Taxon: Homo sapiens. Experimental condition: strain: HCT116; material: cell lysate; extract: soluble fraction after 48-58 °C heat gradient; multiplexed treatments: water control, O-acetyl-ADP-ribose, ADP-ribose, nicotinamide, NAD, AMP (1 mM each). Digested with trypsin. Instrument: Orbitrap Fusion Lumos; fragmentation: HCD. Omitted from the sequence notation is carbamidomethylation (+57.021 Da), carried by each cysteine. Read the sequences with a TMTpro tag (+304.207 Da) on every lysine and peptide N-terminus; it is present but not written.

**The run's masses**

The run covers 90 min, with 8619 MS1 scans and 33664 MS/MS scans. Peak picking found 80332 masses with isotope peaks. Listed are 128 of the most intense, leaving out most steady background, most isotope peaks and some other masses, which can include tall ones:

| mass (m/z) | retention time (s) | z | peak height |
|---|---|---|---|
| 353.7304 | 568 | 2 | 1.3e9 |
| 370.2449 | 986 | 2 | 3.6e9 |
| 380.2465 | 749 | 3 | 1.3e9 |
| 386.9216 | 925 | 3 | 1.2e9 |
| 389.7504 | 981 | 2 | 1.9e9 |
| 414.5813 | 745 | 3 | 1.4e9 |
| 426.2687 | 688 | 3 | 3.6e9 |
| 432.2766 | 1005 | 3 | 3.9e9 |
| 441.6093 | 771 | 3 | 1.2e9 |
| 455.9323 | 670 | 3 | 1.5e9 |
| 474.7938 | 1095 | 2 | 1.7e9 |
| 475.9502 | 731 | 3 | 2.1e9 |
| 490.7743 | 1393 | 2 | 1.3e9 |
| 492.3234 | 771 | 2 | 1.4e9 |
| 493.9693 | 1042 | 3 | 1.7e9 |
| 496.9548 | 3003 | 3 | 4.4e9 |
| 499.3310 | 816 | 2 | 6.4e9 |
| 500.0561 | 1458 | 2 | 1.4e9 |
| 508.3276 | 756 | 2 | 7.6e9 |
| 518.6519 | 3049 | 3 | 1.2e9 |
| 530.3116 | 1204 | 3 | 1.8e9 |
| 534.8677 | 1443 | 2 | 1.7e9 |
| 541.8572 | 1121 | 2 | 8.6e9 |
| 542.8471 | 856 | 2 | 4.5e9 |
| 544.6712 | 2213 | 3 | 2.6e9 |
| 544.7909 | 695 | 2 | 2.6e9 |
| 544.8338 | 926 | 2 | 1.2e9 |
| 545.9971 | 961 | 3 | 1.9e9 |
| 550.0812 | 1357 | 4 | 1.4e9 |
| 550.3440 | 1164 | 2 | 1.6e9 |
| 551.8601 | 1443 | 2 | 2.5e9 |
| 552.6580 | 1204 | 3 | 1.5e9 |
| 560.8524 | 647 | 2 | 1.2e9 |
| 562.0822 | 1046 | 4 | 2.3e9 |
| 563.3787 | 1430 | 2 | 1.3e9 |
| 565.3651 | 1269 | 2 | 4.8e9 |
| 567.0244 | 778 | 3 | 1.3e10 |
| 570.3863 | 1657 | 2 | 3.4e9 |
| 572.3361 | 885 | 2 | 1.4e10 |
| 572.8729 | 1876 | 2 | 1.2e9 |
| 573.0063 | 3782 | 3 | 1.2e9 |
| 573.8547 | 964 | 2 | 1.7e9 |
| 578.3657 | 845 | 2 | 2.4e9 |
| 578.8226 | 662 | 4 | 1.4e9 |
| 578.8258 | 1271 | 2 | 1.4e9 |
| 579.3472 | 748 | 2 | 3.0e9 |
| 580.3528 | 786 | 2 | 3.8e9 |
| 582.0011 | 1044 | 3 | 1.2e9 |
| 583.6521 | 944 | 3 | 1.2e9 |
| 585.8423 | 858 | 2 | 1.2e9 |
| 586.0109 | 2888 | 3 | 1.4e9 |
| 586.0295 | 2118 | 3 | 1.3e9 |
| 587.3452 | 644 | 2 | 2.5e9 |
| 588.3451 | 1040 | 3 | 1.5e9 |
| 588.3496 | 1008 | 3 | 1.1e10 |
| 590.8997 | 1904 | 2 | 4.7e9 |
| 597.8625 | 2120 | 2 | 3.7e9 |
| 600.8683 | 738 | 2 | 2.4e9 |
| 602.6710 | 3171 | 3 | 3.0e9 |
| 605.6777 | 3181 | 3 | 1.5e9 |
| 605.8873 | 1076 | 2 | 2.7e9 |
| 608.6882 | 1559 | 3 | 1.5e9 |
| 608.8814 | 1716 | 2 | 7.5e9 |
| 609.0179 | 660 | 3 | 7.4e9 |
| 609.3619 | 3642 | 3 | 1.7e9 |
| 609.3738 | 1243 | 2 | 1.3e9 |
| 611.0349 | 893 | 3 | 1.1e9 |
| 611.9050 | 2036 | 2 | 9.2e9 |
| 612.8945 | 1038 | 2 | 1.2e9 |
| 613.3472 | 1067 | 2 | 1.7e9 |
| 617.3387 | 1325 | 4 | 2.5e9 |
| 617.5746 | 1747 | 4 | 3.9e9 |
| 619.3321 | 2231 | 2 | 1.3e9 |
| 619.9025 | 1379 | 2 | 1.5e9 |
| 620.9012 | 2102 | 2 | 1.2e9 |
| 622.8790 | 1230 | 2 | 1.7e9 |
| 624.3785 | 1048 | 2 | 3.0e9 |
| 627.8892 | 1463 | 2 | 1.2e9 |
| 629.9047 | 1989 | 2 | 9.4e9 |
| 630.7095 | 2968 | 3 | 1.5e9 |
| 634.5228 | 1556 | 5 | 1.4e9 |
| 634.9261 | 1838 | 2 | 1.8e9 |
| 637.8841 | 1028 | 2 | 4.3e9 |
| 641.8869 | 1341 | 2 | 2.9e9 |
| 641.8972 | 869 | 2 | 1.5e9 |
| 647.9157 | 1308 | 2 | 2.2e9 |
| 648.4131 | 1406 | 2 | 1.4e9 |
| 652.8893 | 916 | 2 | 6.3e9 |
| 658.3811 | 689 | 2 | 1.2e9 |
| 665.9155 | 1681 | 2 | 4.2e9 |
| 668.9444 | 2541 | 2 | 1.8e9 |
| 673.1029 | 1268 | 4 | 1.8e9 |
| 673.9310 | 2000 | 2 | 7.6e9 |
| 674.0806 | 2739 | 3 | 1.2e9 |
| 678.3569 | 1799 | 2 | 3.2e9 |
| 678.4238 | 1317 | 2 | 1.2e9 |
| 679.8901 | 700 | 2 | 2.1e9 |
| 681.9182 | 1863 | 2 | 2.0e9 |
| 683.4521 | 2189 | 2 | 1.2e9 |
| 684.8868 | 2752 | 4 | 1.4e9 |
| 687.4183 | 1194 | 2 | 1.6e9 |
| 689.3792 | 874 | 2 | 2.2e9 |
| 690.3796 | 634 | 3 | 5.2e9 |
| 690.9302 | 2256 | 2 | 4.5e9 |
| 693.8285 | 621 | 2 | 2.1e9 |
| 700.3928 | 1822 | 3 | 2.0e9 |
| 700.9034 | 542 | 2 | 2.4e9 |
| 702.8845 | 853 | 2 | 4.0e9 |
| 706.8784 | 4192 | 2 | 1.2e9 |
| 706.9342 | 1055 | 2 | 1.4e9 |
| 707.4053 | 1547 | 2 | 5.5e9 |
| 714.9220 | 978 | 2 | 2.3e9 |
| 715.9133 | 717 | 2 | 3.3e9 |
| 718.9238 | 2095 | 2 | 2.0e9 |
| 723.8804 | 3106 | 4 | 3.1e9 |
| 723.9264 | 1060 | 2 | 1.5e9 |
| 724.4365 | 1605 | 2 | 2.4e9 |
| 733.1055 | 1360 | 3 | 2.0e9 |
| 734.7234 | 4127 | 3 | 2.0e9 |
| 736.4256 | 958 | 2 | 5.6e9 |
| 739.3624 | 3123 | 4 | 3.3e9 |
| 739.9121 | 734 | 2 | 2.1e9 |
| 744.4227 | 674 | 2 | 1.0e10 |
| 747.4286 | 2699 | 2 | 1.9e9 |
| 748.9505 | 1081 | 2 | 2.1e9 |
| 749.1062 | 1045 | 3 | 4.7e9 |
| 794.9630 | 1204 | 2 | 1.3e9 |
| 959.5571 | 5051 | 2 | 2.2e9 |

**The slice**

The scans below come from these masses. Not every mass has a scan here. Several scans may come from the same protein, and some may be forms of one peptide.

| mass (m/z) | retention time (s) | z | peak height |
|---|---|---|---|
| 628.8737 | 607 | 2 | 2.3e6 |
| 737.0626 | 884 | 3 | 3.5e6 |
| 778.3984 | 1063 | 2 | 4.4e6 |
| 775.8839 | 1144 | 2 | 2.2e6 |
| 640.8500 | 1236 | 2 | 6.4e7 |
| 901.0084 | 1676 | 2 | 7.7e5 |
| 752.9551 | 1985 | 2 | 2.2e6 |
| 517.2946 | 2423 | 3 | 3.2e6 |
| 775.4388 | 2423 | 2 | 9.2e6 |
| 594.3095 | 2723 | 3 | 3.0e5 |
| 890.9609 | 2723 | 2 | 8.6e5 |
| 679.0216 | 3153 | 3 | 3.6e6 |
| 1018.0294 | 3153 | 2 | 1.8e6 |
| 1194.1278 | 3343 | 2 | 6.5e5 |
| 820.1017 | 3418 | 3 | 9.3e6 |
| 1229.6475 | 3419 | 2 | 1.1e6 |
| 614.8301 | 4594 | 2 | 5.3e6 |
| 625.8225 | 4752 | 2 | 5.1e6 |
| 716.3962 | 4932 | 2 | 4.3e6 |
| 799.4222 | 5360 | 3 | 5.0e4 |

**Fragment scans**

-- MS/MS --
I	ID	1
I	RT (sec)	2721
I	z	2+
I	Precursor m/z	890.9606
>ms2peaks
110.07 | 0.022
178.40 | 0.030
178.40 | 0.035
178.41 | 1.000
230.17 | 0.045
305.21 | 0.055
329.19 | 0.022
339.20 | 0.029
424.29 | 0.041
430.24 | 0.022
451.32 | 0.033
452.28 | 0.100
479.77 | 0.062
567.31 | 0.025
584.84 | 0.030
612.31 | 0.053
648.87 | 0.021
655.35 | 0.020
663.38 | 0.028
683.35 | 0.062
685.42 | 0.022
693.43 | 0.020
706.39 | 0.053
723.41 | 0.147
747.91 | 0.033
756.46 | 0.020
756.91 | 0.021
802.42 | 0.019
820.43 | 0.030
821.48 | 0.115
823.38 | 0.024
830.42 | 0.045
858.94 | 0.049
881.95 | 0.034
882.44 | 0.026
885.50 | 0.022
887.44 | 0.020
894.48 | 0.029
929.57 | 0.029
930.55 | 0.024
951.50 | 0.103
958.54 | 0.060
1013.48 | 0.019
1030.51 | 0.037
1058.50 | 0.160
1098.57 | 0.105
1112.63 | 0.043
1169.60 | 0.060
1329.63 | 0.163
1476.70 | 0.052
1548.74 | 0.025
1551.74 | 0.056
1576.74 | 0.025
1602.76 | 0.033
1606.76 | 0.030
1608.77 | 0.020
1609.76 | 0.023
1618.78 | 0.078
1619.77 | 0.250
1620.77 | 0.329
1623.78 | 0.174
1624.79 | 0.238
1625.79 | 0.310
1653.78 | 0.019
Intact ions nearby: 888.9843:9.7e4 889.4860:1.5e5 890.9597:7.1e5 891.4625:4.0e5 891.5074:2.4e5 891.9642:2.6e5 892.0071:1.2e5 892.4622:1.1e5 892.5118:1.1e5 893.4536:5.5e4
Suggested sequence: FCAFGGNPPVTGPR - 99%
Labelled peaks: tag ion = 305.21, y3 = 329.19, a1 = 424.29, y4 = 430.24, b1 = 452.28, b2 = 612.31, a3 = 655.35, b3 = 683.35, y7-NH3 = 706.39, y7 = 723.41, a4 = 802.42, y8-NH3 = 820.43, b4 = 830.42, parent-H2O(2+) = 881.95, parent-NH3(2+) = 882.44, b5 = 887.44, y9 = 894.48, y10 = 951.50, a7 = 1030.51, b7 = 1058.50, y11 = 1098.57, y12 = 1169.60, y13 = 1329.63

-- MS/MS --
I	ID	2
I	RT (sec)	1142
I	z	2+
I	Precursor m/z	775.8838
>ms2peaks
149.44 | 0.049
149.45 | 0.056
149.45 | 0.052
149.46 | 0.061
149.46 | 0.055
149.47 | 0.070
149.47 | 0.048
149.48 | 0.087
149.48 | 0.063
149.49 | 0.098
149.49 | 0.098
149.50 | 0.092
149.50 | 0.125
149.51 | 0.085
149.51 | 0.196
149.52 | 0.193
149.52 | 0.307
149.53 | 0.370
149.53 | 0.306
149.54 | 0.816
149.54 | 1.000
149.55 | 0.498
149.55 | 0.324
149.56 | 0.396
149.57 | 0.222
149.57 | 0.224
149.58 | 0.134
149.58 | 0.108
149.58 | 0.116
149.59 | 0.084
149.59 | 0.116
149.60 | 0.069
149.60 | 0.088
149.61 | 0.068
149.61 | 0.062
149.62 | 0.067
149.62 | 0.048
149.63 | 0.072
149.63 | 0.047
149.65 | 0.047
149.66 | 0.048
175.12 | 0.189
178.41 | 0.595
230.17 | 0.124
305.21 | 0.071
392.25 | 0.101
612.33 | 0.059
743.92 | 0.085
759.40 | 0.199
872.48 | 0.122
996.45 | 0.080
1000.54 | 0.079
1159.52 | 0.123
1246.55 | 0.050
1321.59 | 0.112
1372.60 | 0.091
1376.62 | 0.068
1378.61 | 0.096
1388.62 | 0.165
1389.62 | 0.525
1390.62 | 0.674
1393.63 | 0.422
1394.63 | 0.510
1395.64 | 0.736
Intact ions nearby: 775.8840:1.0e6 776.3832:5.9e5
Suggested sequence: SYGFIQCSER - 90%
Labelled peaks: y1 = 175.12, tag ion = 305.21, b1 = 392.25, b3 = 612.33, b4 = 759.40, b5 = 872.48, y8 = 996.45, b6 = 1000.54, y9 = 1159.52

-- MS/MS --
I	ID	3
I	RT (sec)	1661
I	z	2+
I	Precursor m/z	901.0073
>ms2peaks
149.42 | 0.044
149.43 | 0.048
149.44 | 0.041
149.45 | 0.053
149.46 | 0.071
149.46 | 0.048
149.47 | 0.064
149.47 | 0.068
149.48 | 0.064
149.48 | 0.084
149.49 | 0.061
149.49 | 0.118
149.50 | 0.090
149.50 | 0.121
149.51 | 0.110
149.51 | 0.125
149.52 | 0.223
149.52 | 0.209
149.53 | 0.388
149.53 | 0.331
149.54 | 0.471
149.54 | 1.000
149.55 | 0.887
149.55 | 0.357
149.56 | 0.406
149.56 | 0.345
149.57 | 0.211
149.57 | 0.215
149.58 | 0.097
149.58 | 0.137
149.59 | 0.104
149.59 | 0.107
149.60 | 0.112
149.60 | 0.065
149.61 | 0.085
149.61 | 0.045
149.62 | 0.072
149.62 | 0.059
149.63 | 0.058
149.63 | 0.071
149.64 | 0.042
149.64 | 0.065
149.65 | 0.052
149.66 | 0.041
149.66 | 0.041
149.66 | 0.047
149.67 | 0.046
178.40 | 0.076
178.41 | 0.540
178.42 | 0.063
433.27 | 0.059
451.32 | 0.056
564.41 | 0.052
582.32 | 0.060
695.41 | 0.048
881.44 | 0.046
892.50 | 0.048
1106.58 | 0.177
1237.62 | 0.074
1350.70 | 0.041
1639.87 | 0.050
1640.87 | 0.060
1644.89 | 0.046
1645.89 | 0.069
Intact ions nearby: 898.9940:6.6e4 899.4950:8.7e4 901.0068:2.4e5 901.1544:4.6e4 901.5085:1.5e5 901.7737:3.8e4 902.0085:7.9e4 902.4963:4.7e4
Suggested sequence: QYNGNLQDLK - 35%
Labelled peaks: b1 = 433.27, y1 = 451.32, y2 = 564.41, b5 = 881.44, parent-NH3(2+) = 892.50, b8 = 1237.62, b9 = 1350.70

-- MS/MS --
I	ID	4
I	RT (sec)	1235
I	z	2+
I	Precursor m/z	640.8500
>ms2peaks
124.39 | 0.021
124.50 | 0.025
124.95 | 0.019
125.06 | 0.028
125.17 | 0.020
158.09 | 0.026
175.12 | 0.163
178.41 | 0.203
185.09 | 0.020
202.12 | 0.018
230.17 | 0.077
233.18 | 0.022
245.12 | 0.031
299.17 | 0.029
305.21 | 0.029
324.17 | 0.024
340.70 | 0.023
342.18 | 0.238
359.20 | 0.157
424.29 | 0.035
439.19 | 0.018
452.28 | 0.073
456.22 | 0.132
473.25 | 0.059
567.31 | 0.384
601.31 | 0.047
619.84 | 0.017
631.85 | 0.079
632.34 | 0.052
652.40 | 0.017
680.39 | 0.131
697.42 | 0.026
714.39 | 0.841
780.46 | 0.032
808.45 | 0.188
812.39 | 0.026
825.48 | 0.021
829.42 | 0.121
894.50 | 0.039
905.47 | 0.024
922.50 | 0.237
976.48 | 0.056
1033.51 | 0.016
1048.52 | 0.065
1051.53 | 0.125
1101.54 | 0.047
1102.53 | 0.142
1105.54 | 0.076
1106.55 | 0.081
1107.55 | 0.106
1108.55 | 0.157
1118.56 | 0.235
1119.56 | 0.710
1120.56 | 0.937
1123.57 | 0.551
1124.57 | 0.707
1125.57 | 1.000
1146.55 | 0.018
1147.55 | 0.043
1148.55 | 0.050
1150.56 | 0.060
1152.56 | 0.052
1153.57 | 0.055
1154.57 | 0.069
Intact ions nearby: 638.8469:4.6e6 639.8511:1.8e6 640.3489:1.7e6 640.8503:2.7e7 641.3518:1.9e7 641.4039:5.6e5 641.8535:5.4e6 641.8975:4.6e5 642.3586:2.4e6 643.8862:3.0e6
Suggested sequence: FDLQNPSR - 99%
Labelled peaks: y1-NH3 = 158.09, y1 = 175.12, y2-NH3 = 245.12, tag ion = 305.21, y3-NH3 = 342.18, y3 = 359.20, a1 = 424.29, b1 = 452.28, y4-NH3 = 456.22, y4 = 473.25, b2 = 567.31, y5 = 601.31, parent-H2O(2+) = 631.85, parent-NH3(2+) = 632.34, a3 = 652.40, b3 = 680.39, y6 = 714.39, a4 = 780.46, b4 = 808.45, y7-NH3 = 812.39, y7 = 829.42, a5 = 894.50, b5-NH3 = 905.47, b5 = 922.50

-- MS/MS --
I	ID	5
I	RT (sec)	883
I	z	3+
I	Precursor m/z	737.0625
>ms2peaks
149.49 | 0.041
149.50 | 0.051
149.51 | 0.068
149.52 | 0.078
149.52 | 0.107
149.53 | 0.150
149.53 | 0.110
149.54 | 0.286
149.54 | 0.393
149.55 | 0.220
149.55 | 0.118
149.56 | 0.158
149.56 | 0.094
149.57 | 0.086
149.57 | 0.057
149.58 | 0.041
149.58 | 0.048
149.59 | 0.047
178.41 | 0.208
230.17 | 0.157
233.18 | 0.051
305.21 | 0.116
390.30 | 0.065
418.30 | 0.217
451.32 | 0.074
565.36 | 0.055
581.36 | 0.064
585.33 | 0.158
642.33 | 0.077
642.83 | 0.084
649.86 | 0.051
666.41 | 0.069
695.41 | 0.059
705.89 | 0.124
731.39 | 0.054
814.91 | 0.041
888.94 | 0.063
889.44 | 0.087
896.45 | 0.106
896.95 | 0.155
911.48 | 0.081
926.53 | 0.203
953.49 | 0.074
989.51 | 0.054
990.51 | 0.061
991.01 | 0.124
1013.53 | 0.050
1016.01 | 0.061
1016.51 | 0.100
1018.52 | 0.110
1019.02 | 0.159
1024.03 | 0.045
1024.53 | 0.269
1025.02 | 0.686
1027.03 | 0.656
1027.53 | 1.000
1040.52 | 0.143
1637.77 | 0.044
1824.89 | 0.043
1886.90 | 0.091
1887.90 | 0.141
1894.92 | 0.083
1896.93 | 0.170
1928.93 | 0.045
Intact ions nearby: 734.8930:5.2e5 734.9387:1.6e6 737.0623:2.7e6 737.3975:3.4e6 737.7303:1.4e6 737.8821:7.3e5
Suggested sequence: LYNSEESRPYTNK - 99%
Labelled peaks: tag ion = 305.21, a1 = 390.30, b1 = 418.30, y1 = 451.32, y2 = 565.36, b2 = 581.36, y7(2+) = 585.33, b8(2+) = 642.33, b8(2+)+i = 642.83, y8(2+) = 649.86, y3 = 666.41, b3 = 695.41, parent-NH3(3+) = 731.39, y11(2+) = 814.91, y12(2+) = 896.45, y12(2+)+i = 896.95, b5 = 911.48, y5 = 926.53, b6 = 1040.52

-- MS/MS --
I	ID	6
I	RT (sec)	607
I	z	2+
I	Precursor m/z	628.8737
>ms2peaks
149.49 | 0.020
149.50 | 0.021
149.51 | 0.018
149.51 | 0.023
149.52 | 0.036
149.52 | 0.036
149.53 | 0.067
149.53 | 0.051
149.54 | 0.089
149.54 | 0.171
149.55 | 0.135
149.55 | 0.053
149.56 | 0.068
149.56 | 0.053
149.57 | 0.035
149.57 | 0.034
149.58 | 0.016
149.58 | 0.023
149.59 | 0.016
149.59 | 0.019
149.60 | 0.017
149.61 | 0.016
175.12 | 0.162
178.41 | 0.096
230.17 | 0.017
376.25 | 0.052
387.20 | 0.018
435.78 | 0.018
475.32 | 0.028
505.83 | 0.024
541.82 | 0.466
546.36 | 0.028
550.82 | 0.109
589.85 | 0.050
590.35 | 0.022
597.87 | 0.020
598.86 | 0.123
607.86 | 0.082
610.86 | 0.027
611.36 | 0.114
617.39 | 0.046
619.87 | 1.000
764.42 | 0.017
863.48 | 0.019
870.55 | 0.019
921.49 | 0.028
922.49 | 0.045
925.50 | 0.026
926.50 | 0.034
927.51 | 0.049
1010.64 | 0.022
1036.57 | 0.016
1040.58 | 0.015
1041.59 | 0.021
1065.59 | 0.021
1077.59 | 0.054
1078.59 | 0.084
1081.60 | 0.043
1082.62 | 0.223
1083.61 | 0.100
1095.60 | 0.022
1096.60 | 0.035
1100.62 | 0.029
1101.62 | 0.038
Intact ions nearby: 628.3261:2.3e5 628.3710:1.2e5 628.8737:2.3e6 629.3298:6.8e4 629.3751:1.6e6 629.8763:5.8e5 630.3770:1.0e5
Suggested sequence: AVAAPRPDR - 90%
Labelled peaks: y1 = 175.12, b1 = 376.25, y3 = 387.20, b6(2+) = 435.78, b2 = 475.32, b8(2+) = 541.82, b3 = 546.36, b4 = 617.39, parent-H2O(2+) = 619.87, y7-H2O = 764.42, y8-H2O = 863.48, b6 = 870.55, b8 = 1082.62

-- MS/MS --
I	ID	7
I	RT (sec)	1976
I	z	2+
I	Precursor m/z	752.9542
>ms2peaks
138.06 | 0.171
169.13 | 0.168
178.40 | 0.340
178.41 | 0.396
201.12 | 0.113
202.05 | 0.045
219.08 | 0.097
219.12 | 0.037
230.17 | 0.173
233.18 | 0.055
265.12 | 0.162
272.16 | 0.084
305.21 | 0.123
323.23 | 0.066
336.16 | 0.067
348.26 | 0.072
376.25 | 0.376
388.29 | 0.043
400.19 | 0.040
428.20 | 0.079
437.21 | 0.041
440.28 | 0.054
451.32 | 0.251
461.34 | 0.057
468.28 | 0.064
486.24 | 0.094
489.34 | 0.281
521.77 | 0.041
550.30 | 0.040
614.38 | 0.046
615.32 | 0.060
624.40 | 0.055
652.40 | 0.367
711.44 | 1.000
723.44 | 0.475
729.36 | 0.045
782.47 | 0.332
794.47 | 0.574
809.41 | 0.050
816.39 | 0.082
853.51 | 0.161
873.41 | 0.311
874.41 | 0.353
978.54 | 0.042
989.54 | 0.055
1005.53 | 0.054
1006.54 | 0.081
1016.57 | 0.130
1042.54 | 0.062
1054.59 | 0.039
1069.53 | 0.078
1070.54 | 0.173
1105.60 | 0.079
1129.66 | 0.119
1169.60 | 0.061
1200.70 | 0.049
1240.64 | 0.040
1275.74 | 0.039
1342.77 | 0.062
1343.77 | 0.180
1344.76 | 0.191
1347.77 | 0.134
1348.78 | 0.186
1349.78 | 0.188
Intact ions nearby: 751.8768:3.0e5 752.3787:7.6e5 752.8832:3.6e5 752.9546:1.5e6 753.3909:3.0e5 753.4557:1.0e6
Suggested sequence: ALYAAPYK - 99%
Labelled peaks: tag ion = 305.21, a1 = 348.26, b1 = 376.25, y1 = 451.32, a2 = 461.34, b2 = 489.34, y2 = 614.38, a3 = 624.40, b3 = 652.40, y3 = 711.44, b4 = 723.44, y4 = 782.47, b5 = 794.47, y5 = 853.51, y6 = 1016.57, b7 = 1054.59, y7 = 1129.66

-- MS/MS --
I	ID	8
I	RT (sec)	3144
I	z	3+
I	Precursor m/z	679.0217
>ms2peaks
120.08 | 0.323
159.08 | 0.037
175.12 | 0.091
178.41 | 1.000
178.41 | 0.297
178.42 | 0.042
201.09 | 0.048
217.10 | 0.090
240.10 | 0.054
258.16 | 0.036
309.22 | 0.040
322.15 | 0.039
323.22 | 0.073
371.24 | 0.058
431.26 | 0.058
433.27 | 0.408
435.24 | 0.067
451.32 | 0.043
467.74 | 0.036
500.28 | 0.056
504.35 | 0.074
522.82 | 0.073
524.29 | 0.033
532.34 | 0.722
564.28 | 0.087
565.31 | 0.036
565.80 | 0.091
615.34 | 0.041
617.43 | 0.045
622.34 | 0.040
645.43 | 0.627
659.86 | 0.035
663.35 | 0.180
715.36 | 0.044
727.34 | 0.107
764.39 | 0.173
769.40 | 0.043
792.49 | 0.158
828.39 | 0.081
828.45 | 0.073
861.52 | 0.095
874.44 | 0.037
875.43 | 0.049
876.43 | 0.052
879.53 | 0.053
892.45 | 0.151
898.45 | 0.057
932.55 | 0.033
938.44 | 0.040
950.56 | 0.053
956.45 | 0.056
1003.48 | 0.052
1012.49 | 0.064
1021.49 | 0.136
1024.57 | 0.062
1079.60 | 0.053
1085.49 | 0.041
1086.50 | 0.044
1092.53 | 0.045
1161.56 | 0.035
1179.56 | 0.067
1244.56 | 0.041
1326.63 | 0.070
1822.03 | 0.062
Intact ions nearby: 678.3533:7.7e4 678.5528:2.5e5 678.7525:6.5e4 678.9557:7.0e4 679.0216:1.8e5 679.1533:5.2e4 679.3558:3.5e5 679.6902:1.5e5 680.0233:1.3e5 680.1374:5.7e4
Suggested sequence: QVIFSAEQTYELM[Oxidation]R - 99%
Labelled peaks: imm(F) = 120.08, internal SA = 159.08, y1 = 175.12, internal AE = 201.09, y2-CH4SO = 258.16, y2 = 322.15, y3-CH4SO = 371.24, b1 = 433.27, y3 = 435.24, y4-CH4SO = 500.28, a2 = 504.35, b2 = 532.34, y4 = 564.28, a3 = 617.43, b3 = 645.43, y5-CH4SO = 663.35, y5 = 727.34, y6-CH4SO = 764.39, b4 = 792.49, y6 = 828.39, b5-H2O = 861.52, b5 = 879.53, y7-CH4SO = 892.45, b6-H2O = 932.55, y7-H2O = 938.44, b6 = 950.56, y7 = 956.45, y8-CH4SO = 1021.49, b7 = 1079.60, y8 = 1085.49, y8+i = 1086.50, y9-CH4SO = 1092.53, y10-CH4SO = 1179.56, y11-CH4SO = 1326.63

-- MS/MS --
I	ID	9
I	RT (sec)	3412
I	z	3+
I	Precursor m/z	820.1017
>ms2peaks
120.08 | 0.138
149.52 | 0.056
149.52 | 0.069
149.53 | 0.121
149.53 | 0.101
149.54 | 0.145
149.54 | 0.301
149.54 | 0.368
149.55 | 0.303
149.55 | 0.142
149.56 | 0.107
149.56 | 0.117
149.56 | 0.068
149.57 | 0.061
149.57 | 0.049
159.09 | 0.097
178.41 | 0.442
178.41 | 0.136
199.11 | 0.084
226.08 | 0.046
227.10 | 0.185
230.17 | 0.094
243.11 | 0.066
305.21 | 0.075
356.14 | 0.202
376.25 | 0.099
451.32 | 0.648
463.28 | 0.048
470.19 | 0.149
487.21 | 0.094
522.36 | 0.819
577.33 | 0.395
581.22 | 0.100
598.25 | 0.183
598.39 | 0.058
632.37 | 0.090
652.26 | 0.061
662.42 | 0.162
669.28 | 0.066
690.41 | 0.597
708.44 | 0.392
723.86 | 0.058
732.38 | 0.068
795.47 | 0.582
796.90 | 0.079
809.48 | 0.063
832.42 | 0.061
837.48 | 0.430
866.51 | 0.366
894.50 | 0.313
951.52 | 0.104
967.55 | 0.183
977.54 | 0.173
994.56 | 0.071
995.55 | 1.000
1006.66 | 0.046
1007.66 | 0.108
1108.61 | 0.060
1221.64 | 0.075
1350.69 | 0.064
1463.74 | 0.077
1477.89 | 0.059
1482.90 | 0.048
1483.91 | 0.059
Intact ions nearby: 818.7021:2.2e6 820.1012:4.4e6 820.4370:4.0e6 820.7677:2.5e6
Suggested sequence: ASNIFGTPEENQASWAK - 99%
Labelled peaks: imm(F) = 120.08, imm(W) = 159.09, internal TP = 199.11, internal PE = 227.10, internal NQ = 243.11, tag ion = 305.21, internal PEE = 356.14, b1 = 376.25, y1 = 451.32, b2 = 463.28, internal PEEN = 470.19, y2 = 522.36, b3 = 577.33, internal PEENQ = 598.25, a4 = 662.42, internal PEENQA = 669.28, b4 = 690.41, y3 = 708.44, y10-NH3(2+) = 723.86, y10(2+) = 732.38, y4 = 795.47, a5 = 809.48, b5 = 837.48, y5 = 866.51, b6 = 894.50, a7 = 967.55, b7-H2O = 977.54, y6 = 994.56, b7 = 995.55, y7 = 1108.61, b9 = 1221.64, b10 = 1350.69, y10 = 1463.74

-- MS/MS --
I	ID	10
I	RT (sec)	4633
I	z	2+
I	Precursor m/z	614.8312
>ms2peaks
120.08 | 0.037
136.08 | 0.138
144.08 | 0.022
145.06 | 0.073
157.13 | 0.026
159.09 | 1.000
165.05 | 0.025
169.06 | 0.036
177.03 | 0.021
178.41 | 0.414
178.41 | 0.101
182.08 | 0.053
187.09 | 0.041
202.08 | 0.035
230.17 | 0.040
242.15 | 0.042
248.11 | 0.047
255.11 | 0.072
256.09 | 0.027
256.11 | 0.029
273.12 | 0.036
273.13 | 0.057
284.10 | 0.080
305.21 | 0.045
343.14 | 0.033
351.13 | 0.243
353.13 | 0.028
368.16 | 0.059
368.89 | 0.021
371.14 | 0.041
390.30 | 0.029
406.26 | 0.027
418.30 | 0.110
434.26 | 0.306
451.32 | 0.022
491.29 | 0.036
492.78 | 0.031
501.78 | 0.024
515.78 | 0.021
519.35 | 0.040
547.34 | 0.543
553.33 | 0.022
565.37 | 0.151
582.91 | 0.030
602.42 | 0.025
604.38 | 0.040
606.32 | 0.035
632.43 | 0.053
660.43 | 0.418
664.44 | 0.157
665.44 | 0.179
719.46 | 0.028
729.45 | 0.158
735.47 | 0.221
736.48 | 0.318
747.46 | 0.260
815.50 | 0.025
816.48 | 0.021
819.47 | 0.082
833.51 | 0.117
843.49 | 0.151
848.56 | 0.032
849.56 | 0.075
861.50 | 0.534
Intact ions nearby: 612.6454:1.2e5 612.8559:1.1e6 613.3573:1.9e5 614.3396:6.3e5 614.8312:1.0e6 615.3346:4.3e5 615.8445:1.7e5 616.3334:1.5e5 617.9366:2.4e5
Suggested sequence: ELLSNWY - 99%
Labelled peaks: imm(Y) = 136.08, imm(W) = 159.09, y1 = 182.08, internal SN = 202.08, tag ion = 305.21, y2 = 368.16, a1 = 406.26, b1 = 434.26, a2 = 519.35, b2 = 547.34, parent-NH3(2+) = 606.32, a3 = 632.43, b3 = 660.43, a4 = 719.46, b4-H2O = 729.45, b4 = 747.46, a5 = 833.51, b5-H2O = 843.49, b5 = 861.50

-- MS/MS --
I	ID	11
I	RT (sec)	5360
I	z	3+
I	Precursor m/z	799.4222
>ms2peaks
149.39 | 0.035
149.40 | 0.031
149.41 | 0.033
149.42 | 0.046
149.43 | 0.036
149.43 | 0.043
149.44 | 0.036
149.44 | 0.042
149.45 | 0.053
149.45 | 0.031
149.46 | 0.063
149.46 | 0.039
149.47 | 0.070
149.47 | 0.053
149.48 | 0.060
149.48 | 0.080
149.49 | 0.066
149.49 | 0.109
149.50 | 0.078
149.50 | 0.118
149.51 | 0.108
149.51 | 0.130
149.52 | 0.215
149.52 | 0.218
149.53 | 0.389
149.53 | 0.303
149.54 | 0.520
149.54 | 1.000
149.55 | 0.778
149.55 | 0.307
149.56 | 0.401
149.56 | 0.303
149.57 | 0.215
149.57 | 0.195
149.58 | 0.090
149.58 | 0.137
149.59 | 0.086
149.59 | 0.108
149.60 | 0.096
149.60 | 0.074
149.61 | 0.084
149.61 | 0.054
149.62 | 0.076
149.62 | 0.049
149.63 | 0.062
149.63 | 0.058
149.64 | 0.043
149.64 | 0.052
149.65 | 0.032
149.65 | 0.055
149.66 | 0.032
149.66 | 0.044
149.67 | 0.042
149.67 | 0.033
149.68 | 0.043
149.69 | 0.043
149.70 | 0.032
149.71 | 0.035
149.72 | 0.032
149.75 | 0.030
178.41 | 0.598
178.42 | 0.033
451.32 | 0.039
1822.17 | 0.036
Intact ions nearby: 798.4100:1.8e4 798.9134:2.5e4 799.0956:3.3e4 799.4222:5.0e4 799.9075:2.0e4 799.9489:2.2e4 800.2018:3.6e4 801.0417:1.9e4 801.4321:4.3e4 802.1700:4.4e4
Suggested sequence: no reliable match

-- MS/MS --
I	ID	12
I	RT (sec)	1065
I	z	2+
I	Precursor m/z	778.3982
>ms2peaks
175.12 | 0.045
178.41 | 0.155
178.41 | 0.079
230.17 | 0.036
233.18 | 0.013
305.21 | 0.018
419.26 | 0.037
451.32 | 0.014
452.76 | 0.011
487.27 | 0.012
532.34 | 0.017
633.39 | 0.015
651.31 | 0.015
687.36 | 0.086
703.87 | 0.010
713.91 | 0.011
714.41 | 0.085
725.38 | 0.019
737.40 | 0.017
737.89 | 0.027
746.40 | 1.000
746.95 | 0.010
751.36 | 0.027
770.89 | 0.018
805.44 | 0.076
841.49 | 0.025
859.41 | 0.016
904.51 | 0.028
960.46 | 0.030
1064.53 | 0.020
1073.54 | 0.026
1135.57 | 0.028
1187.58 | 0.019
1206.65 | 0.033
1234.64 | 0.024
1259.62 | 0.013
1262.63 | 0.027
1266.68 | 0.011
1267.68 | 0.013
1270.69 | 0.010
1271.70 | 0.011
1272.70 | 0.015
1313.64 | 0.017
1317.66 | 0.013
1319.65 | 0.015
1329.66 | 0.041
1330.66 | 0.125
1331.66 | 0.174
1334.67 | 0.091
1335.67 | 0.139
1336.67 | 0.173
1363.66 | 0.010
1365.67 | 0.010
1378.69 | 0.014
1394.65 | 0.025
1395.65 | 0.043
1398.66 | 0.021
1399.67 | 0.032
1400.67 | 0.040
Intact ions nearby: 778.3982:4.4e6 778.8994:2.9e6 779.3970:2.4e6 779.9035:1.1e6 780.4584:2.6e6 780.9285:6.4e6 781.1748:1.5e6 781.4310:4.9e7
Suggested sequence: NLTGDVCAVM[Oxidation]R - 90%
Labelled peaks: y1 = 175.12, tag ion = 305.21, b1 = 419.26, b2 = 532.34, b3 = 633.39, y6-CH4SO = 687.36, parent-CH4SO(2+) = 746.40, y6 = 751.36, b5 = 805.44, y8-CH4SO = 859.41, b6 = 904.51, y9-CH4SO = 960.46, b7 = 1064.53, y10-CH4SO = 1073.54, b8 = 1135.57, a9 = 1206.65, b9 = 1234.64, b10-H2O = 1363.66

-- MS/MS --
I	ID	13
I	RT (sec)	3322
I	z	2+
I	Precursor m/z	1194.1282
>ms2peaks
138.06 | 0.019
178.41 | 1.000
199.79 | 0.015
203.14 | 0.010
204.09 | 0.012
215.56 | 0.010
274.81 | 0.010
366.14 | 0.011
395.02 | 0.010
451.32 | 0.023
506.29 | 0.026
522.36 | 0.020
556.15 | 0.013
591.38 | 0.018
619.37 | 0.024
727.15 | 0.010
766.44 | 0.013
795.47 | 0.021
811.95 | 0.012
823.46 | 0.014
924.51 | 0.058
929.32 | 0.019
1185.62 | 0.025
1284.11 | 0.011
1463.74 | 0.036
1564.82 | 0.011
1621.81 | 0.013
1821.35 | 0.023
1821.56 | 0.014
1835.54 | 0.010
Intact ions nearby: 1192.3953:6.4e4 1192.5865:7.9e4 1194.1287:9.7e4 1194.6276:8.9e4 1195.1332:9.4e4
Relative to scan 9, the neutral mass is about 71.04 Da lighter. Recurring here: that scan's y1, y2, y4 and y10. Moved by the same mass: scan 9's b3 to 506.29 (b2 here), b4 to 619.37 (b3 here), b5 to 766.44 (b4 here), b6 to 823.46 (b5 here), b7 to 924.51 (b6 here).
Suggested sequence: SNIFGTPEENQASWAK - 99%
Labelled peaks: y1 = 451.32, b2 = 506.29, y2 = 522.36, a3 = 591.38, b3 = 619.37, b4 = 766.44, y4 = 795.47, b5 = 823.46, b6 = 924.51, parent-NH3(2+) = 1185.62, y10 = 1463.74, y12 = 1621.81

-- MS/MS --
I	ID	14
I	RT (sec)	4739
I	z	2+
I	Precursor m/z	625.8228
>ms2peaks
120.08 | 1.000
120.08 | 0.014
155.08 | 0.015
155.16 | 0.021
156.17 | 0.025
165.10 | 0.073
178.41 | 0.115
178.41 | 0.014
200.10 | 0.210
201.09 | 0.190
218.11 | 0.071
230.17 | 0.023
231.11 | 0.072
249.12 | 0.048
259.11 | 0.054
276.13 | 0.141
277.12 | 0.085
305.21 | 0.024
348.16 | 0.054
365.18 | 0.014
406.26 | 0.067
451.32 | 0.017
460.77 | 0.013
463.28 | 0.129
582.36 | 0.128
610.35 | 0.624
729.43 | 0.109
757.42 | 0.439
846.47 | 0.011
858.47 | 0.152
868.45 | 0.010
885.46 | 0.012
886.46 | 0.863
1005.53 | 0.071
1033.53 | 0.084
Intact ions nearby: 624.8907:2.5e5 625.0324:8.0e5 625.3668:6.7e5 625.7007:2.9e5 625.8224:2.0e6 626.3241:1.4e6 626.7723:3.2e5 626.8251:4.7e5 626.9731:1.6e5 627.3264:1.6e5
Suggested sequence: TGFFEFQA - 99%
Labelled peaks: imm(F) = 120.08, y2-H2O = 200.10, y2-NH3 = 201.09, y2 = 218.11, internal FE-CO = 249.12, internal FE-H2O = 259.11, internal FQ = 276.13, internal FE = 277.12, tag ion = 305.21, y3-NH3 = 348.16, y3 = 365.18, b1 = 406.26, b2 = 463.28, a3 = 582.36, b3 = 610.35, a4 = 729.43, b4 = 757.42, a5 = 858.47, b5-H2O = 868.45, b5 = 886.46, a6 = 1005.53, b6 = 1033.53

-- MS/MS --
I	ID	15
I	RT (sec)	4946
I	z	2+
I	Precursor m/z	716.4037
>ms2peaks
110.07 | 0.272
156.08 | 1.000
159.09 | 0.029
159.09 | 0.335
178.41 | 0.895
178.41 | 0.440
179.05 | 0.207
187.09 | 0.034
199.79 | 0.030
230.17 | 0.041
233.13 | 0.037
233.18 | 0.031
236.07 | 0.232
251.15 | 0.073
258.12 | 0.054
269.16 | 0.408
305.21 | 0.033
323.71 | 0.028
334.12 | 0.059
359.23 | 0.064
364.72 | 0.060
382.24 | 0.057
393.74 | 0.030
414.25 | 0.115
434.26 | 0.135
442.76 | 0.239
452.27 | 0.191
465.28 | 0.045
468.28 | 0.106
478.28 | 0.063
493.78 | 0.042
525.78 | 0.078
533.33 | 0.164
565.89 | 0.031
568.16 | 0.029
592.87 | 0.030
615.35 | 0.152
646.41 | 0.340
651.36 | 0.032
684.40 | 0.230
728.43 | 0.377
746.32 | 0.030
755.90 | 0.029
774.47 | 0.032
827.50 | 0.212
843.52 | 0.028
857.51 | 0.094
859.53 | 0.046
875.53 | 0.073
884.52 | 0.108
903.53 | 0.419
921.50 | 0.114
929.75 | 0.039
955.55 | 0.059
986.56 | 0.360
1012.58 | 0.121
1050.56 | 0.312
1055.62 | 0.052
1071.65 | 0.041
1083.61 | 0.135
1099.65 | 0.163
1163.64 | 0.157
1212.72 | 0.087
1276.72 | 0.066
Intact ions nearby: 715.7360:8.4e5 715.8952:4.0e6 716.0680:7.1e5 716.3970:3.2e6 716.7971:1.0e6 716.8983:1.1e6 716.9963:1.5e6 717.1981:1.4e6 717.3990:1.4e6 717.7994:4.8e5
Suggested sequence: EVLAWM[Oxidation]ILH - 99%
Labelled peaks: imm(H) = 110.07, y1 = 156.08, imm(W) = 159.09, y2-H2O = 251.15, y2 = 269.16, tag ion = 305.21, y3 = 382.24, b1 = 434.26, y4-CH4SO = 465.28, b2 = 533.33, b3 = 646.41, y5-CH4SO = 651.36, parent-CH4SO(2+) = 684.40, a5 = 875.53, b5 = 903.53, b6-CH4SO = 986.56, b6 = 1050.56, b7-CH4SO = 1099.65, b7 = 1163.64, b8-CH4SO = 1212.72, b8 = 1276.72

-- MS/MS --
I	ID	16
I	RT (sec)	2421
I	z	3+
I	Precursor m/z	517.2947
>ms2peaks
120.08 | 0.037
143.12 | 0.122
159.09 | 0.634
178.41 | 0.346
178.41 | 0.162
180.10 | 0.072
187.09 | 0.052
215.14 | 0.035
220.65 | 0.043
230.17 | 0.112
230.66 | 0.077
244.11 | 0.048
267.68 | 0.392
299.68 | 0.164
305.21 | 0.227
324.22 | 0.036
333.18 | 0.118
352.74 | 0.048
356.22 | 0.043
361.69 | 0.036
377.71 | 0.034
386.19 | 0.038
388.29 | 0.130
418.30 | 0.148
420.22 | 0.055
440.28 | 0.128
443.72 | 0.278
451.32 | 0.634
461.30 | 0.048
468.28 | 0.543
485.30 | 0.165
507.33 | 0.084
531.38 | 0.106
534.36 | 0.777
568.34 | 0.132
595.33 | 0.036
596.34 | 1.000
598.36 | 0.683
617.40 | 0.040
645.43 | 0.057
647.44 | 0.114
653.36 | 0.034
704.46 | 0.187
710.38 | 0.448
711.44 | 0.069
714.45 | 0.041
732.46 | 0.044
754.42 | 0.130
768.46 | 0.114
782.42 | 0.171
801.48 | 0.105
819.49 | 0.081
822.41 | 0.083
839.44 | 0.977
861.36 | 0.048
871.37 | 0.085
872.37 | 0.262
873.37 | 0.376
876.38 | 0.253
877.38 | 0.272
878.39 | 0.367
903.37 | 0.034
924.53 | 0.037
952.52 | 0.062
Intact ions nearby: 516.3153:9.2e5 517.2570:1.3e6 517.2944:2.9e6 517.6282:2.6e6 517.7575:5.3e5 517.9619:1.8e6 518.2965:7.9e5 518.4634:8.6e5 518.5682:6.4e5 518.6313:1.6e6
Suggested sequence: YQWGIM[Oxidation]K - 99%
Labelled peaks: imm(W) = 159.09, internal WG = 244.11, y2-CH4SO(2+) = 267.68, y2(2+) = 299.68, tag ion = 305.21, y3-CH4SO(2+) = 324.22, y3(2+) = 356.22, a1 = 440.28, y1 = 451.32, b1 = 468.28, y2-CH4SO = 534.36, a2 = 568.34, b2 = 596.34, y2 = 598.36, y3-CH4SO = 647.44, y4-CH4SO = 704.46, y3 = 711.44, a3 = 754.42, y4 = 768.46, b3 = 782.42, b4-NH3 = 822.41, b4 = 839.44, a5 = 924.53, b5 = 952.52

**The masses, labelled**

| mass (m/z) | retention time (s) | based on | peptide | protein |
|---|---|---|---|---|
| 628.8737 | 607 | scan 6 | AVAAPRPDR | CSDE1 |
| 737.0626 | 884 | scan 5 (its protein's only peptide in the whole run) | LYNSEESRPYTNK | CDK12 (rests on one peptide) |
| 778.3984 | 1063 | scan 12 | NLTGDVCAVM[Oxidation]R | SMARCC1 |
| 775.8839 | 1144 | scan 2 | SYGFIQCSER | CSDE1 |
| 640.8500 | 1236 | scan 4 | FDLQNPSR | SMARCC1 |
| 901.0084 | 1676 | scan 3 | QYNGNLQDLK (only a guess) | CSDE1, if the peptide is right |
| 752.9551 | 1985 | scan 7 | ALYAAPYK | GLTP |
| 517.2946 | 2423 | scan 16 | YQWGIM[Oxidation]K | LARS1 |
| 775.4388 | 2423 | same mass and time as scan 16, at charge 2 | YQWGIM[Oxidation]K | LARS1 |
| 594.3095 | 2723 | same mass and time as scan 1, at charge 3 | FCAFGGNPPVTGPR | POLR1G |
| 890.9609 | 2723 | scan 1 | FCAFGGNPPVTGPR | POLR1G |
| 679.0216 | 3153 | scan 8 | QVIFSAEQTYELM[Oxidation]R | NUP85 |
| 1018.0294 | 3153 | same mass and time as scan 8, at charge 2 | QVIFSAEQTYELM[Oxidation]R | NUP85 |
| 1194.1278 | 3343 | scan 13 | SNIFGTPEENQASWAK | JPT1 |
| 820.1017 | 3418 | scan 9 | ASNIFGTPEENQASWAK | JPT1 |
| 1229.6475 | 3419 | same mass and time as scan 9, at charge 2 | ASNIFGTPEENQASWAK | JPT1 |
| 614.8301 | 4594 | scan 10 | ELLSNWY | NUP85 |
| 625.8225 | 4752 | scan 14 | TGFFEFQA | LARS1 |
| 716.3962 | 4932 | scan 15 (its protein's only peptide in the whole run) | EVLAWM[Oxidation]ILH | FOCAD (rests on one peptide) |
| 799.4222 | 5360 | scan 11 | no label | - |

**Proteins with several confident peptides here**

- Scans 2 and 6: 2 peptides of Cold shock domain-containing protein E1 (CSDE1, O75534). These scans cover residues 36-45 and 744-752 of its 798 residues. Scan 3 may belong here too.
- Scans 4 and 12: 2 peptides of SWI/SNF complex subunit SMARCC1 (SMARCC1, Q92922). These scans cover residues 137-144 and 514-524 of its 1105 residues.
- Scans 8 and 10: 2 peptides of Nuclear pore complex protein Nup85 (NUP85, Q9BW27). These scans cover residues 299-305 and 589-602 of its 656 residues.
- Scans 9 and 13: 2 peptides of Jupiter microtubule associated homolog 1 (JPT1, Q9UK76). These scans cover residues 48-64 of its 154 residues.
- Scans 14 and 16: 2 peptides of Leucine--tRNA ligase, cytoplasmic (LARS1, Q9P2J5). These scans cover residues 156-162 and 823-830 of its 1176 residues.